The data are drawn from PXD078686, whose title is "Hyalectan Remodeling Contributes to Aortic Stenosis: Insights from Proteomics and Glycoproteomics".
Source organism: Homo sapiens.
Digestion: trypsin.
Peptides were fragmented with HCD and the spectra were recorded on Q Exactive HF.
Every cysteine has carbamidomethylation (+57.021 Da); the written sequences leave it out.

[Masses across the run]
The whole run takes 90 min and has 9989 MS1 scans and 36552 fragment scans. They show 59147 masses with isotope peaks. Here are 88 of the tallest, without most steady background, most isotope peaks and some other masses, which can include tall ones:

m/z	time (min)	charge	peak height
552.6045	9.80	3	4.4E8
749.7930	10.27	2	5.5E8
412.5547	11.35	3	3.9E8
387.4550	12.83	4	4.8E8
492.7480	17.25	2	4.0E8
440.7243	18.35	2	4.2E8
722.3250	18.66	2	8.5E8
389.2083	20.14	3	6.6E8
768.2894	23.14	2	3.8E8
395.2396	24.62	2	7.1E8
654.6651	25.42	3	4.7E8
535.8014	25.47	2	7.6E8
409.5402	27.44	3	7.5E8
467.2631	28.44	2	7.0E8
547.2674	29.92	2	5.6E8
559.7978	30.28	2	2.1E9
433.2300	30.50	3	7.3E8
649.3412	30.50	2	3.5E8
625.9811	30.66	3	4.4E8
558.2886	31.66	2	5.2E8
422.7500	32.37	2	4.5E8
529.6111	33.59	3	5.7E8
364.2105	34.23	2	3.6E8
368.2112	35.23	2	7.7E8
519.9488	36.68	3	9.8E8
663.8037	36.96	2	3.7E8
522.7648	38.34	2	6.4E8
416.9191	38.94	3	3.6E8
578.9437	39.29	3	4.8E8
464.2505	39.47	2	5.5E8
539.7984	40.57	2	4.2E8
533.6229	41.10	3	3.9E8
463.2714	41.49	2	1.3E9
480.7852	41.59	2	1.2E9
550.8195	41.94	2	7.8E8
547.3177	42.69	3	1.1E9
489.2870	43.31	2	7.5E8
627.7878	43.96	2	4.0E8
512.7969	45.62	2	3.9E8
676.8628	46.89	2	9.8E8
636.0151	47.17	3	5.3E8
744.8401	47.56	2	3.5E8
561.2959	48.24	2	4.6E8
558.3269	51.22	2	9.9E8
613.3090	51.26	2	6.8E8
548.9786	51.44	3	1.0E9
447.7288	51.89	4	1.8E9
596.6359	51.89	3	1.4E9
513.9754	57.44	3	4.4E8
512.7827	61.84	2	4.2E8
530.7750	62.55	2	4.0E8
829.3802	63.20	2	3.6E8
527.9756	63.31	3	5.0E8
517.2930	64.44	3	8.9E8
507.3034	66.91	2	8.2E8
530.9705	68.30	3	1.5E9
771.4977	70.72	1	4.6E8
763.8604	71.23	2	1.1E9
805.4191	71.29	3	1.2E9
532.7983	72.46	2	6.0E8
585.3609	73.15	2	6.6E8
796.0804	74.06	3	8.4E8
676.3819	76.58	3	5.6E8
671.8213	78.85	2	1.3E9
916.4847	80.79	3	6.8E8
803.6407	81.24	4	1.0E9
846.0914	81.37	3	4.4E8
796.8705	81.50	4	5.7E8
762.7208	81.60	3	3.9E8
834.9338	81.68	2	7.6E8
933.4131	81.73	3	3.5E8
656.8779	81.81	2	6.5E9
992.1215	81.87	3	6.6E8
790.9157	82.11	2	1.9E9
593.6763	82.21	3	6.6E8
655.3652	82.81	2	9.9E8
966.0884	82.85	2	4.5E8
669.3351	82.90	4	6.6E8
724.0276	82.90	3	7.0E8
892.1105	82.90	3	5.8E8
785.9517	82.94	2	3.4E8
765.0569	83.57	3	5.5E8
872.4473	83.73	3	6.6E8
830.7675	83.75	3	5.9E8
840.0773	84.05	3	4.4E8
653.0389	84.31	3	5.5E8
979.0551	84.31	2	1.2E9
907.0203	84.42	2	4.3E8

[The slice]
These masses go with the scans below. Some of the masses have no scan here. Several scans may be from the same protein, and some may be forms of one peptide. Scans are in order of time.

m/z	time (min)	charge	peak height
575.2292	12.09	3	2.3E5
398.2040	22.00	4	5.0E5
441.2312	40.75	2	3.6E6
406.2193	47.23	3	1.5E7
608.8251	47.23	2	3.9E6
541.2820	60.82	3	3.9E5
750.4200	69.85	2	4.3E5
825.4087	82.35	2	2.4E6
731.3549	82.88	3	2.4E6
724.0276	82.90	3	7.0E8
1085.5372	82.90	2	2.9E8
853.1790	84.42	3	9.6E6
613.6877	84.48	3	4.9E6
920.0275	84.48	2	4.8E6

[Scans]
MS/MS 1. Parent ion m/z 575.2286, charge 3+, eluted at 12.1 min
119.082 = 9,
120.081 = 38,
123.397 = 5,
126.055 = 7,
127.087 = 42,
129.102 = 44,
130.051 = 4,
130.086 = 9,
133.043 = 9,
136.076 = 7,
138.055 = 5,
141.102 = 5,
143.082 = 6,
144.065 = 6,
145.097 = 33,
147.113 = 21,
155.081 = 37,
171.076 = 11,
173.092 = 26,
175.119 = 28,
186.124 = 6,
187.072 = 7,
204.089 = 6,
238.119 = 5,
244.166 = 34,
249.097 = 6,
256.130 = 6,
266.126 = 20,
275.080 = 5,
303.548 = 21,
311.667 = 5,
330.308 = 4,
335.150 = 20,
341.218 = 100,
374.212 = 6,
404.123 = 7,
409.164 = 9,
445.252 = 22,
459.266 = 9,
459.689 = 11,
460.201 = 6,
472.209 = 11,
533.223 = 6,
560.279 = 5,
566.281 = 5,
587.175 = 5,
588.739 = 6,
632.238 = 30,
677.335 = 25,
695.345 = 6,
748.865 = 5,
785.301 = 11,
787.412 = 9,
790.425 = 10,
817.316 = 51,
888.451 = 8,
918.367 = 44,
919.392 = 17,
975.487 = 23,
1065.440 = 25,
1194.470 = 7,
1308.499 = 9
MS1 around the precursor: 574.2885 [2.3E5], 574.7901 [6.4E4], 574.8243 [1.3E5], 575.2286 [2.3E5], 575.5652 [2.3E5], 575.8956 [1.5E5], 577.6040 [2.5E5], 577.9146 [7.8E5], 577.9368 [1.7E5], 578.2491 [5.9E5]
Fragment ions:
  175.119 y1 +R
  335.150 y2 +C
  472.209 y3 +H
  632.238 y4 +C
  817.316 y6 +GQ
  409.164 y6^2+
  918.367 y7 +T
  459.689 y7^2+
  1065.440 y8 +F
  533.223 y8^2+
  1194.470 y9 +E
  1308.499 y10 +N
  785.301 y12^2+ +TC
  155.081 b2 +GP
  256.130 b3 +T
  588.739 y9-H2O^2+
  238.119 b3-H2O
  127.087 a2
  275.080 CN internal
  404.123 CNE internal
  120.081 imm(F)
  133.043 imm(C(cam))
Top hit: GPTCNEFTGQCHCR
Probability: 99%
From: Laminin subunit beta-2 (LAMB2, P55268)

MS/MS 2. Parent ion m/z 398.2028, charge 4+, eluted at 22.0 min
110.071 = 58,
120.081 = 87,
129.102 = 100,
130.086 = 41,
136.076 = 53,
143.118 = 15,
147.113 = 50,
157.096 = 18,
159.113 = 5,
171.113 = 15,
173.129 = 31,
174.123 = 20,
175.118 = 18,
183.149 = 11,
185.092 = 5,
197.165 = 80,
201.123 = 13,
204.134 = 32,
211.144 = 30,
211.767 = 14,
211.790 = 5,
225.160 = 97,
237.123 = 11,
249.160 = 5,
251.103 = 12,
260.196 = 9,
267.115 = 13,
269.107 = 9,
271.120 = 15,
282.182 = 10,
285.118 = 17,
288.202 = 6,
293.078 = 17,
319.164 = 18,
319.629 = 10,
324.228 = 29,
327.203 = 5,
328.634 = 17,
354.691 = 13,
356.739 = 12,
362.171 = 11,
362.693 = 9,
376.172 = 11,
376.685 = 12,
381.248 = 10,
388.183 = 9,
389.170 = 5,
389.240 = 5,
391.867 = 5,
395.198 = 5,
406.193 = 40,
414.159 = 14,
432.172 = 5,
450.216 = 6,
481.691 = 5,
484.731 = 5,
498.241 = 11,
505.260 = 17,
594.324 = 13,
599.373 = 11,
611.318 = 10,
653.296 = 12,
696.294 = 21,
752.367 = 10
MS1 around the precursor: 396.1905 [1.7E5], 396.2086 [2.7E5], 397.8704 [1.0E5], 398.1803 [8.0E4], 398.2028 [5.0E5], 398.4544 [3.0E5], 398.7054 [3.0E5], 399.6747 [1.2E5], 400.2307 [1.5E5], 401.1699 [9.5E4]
Fragment ions:
  147.113 y1 +K
  204.134 y2 +G
  319.164 y3 +N[Deamidated]
  406.193 y4 +S
  505.260 y5 +V
  653.296 b6
  752.367 b7 +V
  376.685 b7^2+
  450.216 b8^2+ +F
  129.102 y1-H2O
  130.086 y1-NH3
  388.183 y4-H2O
  389.170 y4-NH3
  484.731 b9-H2O^2+
  110.071 imm(H)
  120.081 imm(F)
Top hit: KDHSGQVFSVVSN[Deamidated]GK
Probability: 98%
From: Thrombospondin-1 (THBS1, P07996)

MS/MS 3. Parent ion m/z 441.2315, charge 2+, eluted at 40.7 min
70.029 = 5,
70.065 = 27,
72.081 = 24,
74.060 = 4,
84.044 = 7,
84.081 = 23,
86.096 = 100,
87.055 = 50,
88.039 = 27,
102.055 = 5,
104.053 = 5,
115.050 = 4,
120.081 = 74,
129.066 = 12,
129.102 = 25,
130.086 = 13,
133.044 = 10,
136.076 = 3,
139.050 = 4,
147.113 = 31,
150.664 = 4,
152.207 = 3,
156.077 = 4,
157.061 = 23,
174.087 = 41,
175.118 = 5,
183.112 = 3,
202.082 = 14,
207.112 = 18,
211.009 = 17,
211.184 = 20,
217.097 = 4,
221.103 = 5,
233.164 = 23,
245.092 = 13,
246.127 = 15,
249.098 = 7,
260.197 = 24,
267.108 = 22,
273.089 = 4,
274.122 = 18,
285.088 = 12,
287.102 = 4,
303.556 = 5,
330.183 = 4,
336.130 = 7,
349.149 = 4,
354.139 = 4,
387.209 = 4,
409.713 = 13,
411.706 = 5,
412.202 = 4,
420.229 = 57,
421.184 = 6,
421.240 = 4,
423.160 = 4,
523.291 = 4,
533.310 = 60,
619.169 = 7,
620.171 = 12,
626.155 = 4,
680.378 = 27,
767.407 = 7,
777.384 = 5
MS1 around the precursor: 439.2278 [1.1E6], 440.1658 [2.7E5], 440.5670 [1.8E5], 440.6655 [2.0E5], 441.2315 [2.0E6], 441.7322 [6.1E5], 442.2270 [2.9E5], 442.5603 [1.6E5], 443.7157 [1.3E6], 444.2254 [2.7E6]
Fragment ions:
  147.113 y1 +K
  260.197 y2 +L
  420.229 y3 +C
  533.310 y4 +I
  680.378 y5 +F
  767.407 y6 +S
  202.082 b2 +NS
  349.149 b3 +F
  129.102 y1-H2O
  130.086 y1-NH3
  87.055 a1
  174.087 a2
  246.127 IC-CO internal
  274.122 IC internal
  84.081 imm(K-NH3)
  86.096 imm(L/I)
  120.081 imm(F)
  133.044 imm(C(cam))
Top hit: NSFICLK
Probability: 99%
From: Mimecan (OGN, P20774)

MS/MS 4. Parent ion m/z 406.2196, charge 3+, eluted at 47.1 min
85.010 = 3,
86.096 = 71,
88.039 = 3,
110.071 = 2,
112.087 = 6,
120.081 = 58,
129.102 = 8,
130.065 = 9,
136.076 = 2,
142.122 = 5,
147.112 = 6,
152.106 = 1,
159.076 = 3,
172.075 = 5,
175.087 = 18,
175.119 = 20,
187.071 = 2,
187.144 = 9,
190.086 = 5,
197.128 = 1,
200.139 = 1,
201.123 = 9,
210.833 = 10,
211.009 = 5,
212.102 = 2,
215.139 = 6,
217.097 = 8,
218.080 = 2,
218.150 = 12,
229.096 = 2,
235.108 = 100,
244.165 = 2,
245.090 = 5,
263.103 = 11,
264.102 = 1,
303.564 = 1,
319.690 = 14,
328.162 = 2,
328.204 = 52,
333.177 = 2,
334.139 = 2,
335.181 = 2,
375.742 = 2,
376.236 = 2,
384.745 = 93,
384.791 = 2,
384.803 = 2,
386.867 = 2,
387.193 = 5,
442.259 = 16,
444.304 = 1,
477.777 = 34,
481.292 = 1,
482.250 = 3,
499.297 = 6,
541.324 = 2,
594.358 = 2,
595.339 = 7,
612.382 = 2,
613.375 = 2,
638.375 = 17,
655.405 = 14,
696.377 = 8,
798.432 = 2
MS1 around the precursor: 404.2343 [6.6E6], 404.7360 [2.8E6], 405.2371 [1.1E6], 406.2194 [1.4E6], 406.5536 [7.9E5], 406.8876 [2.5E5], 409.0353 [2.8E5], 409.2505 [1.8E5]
Fragment ions:
  175.119 y1 +R
  444.304 y3 +LR
  655.405 y5 +PN
  328.204 y5^2+
  384.745 y6^2+ +I
  442.259 y7^2+ +D
  477.777 y8^2+ +A
  263.103 b2 +DF
  334.139 b3 +A
  541.324 y4-NH3
  638.375 y5-NH3
  319.690 y5-NH3^2+
  376.236 y6-NH3^2+
  245.090 b2-H2O
  88.039 a1
  235.108 a2
  159.076 AD-CO internal
  187.071 AD internal
  212.102 PN internal
  481.292 PNLR internal
  86.096 imm(L/I)
  112.087 imm(R-NH3)
  120.081 imm(F)
Top hit: DFADIPNLRR
Probability: 99%
From: Mimecan (OGN, P20774)

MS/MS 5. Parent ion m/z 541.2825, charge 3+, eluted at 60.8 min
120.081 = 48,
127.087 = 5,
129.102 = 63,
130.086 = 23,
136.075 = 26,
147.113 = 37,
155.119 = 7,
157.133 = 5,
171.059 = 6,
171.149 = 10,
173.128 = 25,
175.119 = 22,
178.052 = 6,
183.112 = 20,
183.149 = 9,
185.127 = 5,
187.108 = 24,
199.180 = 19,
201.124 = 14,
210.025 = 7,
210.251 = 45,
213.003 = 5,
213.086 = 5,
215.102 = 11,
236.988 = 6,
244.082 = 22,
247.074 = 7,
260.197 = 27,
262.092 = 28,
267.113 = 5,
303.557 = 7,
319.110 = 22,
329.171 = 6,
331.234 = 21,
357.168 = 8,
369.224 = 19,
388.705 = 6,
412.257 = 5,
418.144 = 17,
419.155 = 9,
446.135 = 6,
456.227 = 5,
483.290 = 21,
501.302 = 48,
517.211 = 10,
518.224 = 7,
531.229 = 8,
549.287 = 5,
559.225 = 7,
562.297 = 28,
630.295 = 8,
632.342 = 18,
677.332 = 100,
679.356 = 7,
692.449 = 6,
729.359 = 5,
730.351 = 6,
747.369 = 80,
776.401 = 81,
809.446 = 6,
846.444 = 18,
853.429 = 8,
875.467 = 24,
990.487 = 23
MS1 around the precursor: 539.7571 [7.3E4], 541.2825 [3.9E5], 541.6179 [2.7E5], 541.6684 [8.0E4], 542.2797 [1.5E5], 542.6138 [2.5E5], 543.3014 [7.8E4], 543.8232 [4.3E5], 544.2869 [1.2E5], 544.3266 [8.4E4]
Fragment ions:
  147.113 y1 +K
  260.197 y2 +I
  632.342 y6
  201.124 b2 +VT
  990.487 b10
  129.102 y1-H2O
  130.086 y1-NH3
  183.112 b2-H2O
  730.351 b8-H2O
  173.128 a2
  120.081 imm(F)
Top hit: VTNGAFTGEISPGMIK
Probability: 45%
Lower-ranked matches: another sequence or form, 55%
From: Triosephosphate isomerase (TPI1, P60174), if the peptide is right

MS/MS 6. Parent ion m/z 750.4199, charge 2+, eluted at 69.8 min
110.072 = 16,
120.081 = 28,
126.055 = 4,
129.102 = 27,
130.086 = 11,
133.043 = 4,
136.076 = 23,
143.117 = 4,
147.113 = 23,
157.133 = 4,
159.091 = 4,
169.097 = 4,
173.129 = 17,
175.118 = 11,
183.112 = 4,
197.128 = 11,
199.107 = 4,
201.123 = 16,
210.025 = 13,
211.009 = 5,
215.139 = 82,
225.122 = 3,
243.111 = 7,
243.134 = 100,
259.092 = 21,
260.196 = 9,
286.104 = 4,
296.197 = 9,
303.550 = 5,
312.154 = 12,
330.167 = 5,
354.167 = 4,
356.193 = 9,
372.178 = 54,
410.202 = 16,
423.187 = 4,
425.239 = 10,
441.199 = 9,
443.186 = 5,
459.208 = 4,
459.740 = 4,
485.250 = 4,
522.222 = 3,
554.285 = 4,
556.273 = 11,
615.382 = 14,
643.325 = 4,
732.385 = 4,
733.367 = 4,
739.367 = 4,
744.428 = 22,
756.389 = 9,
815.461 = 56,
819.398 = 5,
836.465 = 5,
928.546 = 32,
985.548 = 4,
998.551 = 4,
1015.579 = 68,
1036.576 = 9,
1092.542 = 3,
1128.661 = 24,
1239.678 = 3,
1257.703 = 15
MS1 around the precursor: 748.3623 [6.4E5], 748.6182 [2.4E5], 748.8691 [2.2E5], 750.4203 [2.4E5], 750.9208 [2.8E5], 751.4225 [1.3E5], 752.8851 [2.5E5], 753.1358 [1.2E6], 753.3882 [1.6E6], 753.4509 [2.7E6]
Fragment ions:
  147.113 y1 +K
  260.196 y2 +L
  615.382 y5 +NQL
  744.428 y6 +E
  815.461 y7 +A
  928.546 y8 +L
  1015.579 y9 +S
  1128.661 y10 +L
  1257.703 y11 +E
  243.134 b2 +LE
  372.178 b3 +E
  129.102 y1-H2O
  130.086 y1-NH3
  998.551 y9-NH3
  225.122 b2-H2O
  354.167 b3-H2O
  554.285 b5-H2O
  215.139 a2
  173.129 LS-CO internal
  183.112 LS-H2O internal
  201.123 LS internal
  243.111 NQ internal
  259.092 EE internal
  312.154 ELS-H2O internal
  330.167 ELS internal
  356.193 NQL internal
  443.186 AENQ internal
  459.208 EELS internal
Top hit: LEELSLAENQLLK
Probability: 99%
From: Mimecan (OGN, P20774)

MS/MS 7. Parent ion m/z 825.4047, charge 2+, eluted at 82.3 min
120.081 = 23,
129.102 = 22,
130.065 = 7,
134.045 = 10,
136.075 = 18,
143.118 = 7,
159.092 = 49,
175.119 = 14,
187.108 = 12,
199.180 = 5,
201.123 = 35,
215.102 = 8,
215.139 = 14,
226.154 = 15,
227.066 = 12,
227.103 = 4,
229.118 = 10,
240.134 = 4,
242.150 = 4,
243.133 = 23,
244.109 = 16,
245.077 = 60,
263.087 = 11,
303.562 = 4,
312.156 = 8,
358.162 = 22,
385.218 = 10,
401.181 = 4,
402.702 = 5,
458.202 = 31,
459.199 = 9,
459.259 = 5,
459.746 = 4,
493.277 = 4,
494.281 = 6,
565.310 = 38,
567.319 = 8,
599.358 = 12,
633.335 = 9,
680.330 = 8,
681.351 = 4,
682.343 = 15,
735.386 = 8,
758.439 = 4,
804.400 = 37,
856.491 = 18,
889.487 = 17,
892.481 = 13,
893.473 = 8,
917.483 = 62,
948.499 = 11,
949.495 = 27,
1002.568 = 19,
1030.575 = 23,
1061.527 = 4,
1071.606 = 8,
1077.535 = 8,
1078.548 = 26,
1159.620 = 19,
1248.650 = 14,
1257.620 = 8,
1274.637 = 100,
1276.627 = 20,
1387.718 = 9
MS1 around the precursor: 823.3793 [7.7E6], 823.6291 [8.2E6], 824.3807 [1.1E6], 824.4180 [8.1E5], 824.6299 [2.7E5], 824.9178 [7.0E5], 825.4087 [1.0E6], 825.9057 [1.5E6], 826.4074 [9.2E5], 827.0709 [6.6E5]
Fragment ions:
  134.045 y1 +D
  263.087 y2 +E
  385.218 b3 +RLD
  633.335 b5 +FT
  804.400 b7 +GN
  402.702 b7^2+
  917.483 b8 +L
  1030.575 b9 +I
  1159.620 b10 +E
  1274.637 b11 +D
  1387.718 b12 +I
  245.077 y2-H2O
  358.162 y3-H2O
  1257.620 b11-NH3
  889.487 a8
  1002.568 a9
  120.081 imm(F)
Top hit: RLDFTGNLIEDIED
Probability: 99%
From: Mimecan (OGN, P20774)

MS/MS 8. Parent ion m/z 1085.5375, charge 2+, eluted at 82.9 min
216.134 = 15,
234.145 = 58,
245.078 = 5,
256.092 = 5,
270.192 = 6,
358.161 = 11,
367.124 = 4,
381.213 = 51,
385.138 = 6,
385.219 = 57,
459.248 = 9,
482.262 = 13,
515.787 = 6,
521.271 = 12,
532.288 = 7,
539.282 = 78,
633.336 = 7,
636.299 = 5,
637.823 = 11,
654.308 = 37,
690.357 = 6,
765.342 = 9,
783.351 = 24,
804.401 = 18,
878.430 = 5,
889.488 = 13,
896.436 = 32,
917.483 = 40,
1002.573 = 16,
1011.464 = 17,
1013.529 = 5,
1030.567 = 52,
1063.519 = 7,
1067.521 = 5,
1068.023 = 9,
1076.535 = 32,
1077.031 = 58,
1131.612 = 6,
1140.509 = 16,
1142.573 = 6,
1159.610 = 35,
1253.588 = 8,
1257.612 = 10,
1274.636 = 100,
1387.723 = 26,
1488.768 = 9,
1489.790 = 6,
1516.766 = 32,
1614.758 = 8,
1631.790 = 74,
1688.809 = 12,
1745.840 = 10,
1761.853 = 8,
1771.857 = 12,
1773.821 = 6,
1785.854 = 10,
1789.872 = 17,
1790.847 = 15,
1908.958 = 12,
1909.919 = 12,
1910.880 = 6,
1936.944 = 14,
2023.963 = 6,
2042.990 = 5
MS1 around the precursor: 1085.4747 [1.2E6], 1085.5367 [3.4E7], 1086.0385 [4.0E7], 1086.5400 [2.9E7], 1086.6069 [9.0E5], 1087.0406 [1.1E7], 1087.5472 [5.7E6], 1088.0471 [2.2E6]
Compared with scan 7, the neutral mass is about 520.27 Da heavier. Shared peaks include scan 7's b3, b5, b7, b8, b9, b10, b11 and b12. Moved by the same mass: that scan's y1 to 654.308 (y6 here), y2 to 783.351 (y7 here).
Fragment ions:
  234.145 y2 +SK
  381.213 y3 +F
  482.262 y4 +T
  539.282 y5 +G
  654.308 y6 +D
  783.351 y7 +E
  896.436 y8 +I
  1011.464 y9 +D
  1140.509 y10 +E
  1253.588 y11 +I
  1785.854 y16
  270.192 b2 +RL
  385.219 b3 +D
  532.288 b4 +F
  633.336 b5 +T
  690.357 b6 +G
  804.401 b7 +N
  917.483 b8 +L
  1030.567 b9 +I
  515.787 b9^2+
  1159.610 b10 +E
  1274.636 b11 +D
  637.823 b11^2+
  1387.723 b12 +I
  1516.766 b13 +E
  1631.790 b14 +D
  1688.809 b15 +G
  1789.872 b16 +T
  1936.944 b17 +F
  2023.963 b18 +S
  216.134 y2-H2O
  521.271 y5-H2O
  636.299 y6-H2O
  765.342 y7-H2O
  878.430 y8-H2O
  1142.573 b10-NH3
  1257.612 b11-NH3
  1614.758 b14-NH3
  1771.857 b16-H2O
  889.488 a8
  1002.573 a9
  1131.612 a10
  1488.768 a13
  1761.853 a16
  1076.535 p-H2O^2+
  1077.031 p-NH3^2+
  245.078 ED internal
  358.161 IED internal
Top hit: RLDFTGNLIEDIEDGTFSK
Probability: 99%
From: Mimecan (OGN, P20774)

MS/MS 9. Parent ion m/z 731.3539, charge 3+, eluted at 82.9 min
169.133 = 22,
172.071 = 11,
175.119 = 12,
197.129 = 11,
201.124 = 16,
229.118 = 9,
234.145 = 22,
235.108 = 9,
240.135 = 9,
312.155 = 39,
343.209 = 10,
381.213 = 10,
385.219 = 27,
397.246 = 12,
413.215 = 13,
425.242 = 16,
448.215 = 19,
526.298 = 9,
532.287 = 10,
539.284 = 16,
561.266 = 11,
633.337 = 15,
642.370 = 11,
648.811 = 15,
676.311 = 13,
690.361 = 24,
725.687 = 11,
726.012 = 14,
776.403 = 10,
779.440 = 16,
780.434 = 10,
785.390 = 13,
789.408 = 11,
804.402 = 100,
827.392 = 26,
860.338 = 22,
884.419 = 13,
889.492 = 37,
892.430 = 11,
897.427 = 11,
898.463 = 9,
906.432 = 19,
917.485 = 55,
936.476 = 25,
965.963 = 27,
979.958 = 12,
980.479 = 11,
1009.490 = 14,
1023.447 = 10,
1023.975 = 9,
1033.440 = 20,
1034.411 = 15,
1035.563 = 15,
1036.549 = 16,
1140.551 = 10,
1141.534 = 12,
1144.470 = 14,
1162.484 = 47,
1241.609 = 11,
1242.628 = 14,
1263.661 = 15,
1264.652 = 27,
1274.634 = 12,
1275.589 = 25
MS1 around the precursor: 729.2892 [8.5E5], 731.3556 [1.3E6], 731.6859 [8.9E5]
Relative to scan 8, the neutral mass is about 21.98 Da heavier. The peaks in common include that scan's b4, b5, b6, b7, b8, y2, y3 and y5. Moved by the same mass, divided by the ion's charge: that scan's b11^2+ to 648.811, y10 to 1162.484, y11 to 1275.589.
Fragment ions:
  234.145 y2 +SK
  381.213 y3 +F
  539.284 y5 +GT
  1162.484 y10
  1275.589 y11 +I
  385.219 b3 +RLD
  532.287 b4 +F
  633.337 b5 +T
  690.361 b6 +G
  804.402 b7 +N
  917.485 b8 +L
  648.811 b11^2+ +IE[Cation:Na]D
  827.392 b14^2+ +IED
  906.432 b16^2+ +GT
  979.958 b17^2+ +F
  1144.470 y10-H2O
  1009.490 y18-H2O^2+
  897.427 b16-H2O^2+
  776.403 a7
  889.492 a8
  725.687 p-NH3^3+
  172.071 GN internal
  201.124 LD-CO internal
  229.118 LD internal
  235.108 FS internal
Top hit: RLDFTGNLIEDIEDGTFSK + a sodium ion in place of a proton (+21.982 Da) (site open)
Probability: 90%
From: Mimecan (OGN, P20774)

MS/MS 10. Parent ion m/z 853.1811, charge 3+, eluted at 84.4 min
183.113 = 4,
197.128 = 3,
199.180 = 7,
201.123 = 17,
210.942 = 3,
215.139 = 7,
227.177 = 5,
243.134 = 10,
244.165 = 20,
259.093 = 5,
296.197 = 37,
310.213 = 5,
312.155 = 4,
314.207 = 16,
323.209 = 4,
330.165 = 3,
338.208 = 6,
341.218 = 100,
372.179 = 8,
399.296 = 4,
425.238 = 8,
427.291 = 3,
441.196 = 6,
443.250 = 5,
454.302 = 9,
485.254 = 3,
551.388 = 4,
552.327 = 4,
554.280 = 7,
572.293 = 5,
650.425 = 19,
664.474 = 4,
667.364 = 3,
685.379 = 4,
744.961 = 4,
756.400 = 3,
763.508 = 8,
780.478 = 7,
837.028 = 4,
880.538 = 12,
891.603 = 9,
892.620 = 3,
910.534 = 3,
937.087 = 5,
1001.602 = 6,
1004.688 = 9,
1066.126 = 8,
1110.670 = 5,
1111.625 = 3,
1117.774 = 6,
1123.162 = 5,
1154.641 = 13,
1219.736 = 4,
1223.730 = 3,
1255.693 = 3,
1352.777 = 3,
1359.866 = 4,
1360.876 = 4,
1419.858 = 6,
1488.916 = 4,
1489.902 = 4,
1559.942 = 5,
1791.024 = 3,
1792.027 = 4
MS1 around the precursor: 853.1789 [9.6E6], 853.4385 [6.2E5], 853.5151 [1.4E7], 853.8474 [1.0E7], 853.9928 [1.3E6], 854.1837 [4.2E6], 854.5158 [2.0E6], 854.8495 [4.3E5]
Fragment ions:
  244.165 y2 +PK
  341.218 y3 +P
  454.302 y4 +L
  650.425 y6 +PV
  763.508 y7 +L
  891.603 y8 +K
  1004.688 y9 +L
  1117.774 y10 +L
  1359.866 y12 +NQ
  1488.916 y13 +E
  744.961 y13^2+
  1559.942 y14 +A
  780.478 y14^2+
  837.028 y15^2+ +L
  880.538 y16^2+ +S
  937.087 y17^2+ +L
  1001.602 y18^2+ +E
  1066.126 y19^2+ +E
  201.123 b2 +LS
  314.207 b3 +L
  427.291 b4 +L
  685.379 b6 +EE
  323.209 y3-H2O
  183.113 b2-H2O
  296.197 b3-H2O
  667.364 b6-H2O
  399.296 a4
  197.128 PV internal
  199.180 LL-CO internal
  215.139 LE-CO internal
  227.177 LL internal
  243.134 LE internal
  259.093 EE internal
  310.213 LPV internal
  312.155 ELS-H2O internal
  330.165 ELS internal
  372.179 LEE internal
  443.250 SLLE internal
  1360.876 y12 isotope
Top hit: LSLLEELSLAENQLLKLPVLPPK
Probability: 99%
From: Mimecan (OGN, P20774)

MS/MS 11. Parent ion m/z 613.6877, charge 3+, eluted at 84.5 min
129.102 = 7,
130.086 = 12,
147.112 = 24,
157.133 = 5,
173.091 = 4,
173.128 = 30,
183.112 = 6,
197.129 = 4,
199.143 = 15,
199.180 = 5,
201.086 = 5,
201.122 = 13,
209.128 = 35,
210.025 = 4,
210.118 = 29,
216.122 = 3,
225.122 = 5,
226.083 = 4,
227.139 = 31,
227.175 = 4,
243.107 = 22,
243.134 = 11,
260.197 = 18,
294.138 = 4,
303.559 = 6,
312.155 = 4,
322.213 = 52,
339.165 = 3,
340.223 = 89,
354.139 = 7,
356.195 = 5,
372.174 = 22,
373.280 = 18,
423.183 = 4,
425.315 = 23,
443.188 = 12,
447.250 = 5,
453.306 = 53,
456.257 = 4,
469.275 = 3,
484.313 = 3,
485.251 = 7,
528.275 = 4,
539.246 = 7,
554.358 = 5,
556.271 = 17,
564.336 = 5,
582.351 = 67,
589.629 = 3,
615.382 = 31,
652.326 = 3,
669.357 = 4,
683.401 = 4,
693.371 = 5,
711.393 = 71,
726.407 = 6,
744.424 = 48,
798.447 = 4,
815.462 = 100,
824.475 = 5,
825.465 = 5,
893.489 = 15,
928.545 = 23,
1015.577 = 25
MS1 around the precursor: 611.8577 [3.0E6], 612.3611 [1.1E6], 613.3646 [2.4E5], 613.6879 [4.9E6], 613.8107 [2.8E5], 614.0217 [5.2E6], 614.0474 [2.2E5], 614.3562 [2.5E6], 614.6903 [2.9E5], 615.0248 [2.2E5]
Relative to scan 6, this peptide measures about 339.22 Da heavier. Recurring here: that scan's y1, y2, y5, y6, y7, y8 and y9. Shifted by that mass: scan 6's b2 to 582.351 (b5 here), b3 to 711.393 (b6 here).
Fragment ions:
  147.112 y1 +K
  260.197 y2 +L
  373.280 y3 +L
  615.382 y5 +NQ
  744.424 y6 +E
  815.462 y7 +A
  928.545 y8 +L
  1015.577 y9 +S
  227.139 b2 +[Delta:H(2)C(2)]-LS
  340.223 b3 +L
  453.306 b4 +L
  582.351 b5 +E
  711.393 b6 +E
  824.475 b7 +L
  129.102 y1-H2O
  130.086 y1-NH3
  484.313 y4-NH3
  726.407 y6-H2O
  209.128 b2-H2O
  322.213 b3-H2O
  564.336 b5-H2O
  893.489 b8-H2O
  199.143 a2
  425.315 a4
  554.358 a5
  683.401 a6
  173.091 AE-CO internal
  173.128 SL-CO internal
  183.112 SL-H2O internal
  199.180 LL-CO internal
  201.086 AE internal
  201.122 SL internal
  225.122 LE-H2O internal
  227.175 LL internal
  243.107 NQ internal
  243.134 LE internal
  356.195 NQL internal
  372.174 LEE internal
  443.188 AENQ internal
  469.275 NQLL internal
Top hit: [Delta:H(2)C(2)]-LSLLEELSLAENQLLK
Probability: 90%
From: Mimecan (OGN, P20774)

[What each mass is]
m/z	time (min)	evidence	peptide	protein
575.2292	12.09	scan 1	GPTCNEFTGQCHCR	LAMB2
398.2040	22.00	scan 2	KDHSGQVFSVVSN[Deamidated]GK	THBS1
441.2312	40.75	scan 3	NSFICLK	OGN
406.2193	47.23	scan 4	DFADIPNLRR	OGN
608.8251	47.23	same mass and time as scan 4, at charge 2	DFADIPNLRR	OGN
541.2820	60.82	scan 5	VTNGAFTGEISPGMIK (only a guess)	TPI1, if the peptide is right
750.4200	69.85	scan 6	LEELSLAENQLLK	OGN
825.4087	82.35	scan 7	RLDFTGNLIEDIED	OGN
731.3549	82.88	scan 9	RLDFTGNLIEDIEDGTFSK plus a sodium ion in place of a proton (+21.982 Da), site not determined	OGN
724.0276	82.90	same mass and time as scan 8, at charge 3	RLDFTGNLIEDIEDGTFSK	OGN
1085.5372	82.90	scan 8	RLDFTGNLIEDIEDGTFSK	OGN
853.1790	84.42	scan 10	LSLLEELSLAENQLLKLPVLPPK	OGN
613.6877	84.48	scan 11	[Delta:H(2)C(2)]-LSLLEELSLAENQLLK	OGN
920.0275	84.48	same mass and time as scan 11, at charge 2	[Delta:H(2)C(2)]-LSLLEELSLAENQLLK	OGN

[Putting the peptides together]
- Scans 3, 4, 6, 7, 8, 9, 10 and 11: 7 peptides of Mimecan (OGN, P20774). These scans cover residues 138-188 and 284-290 of its 298 residues.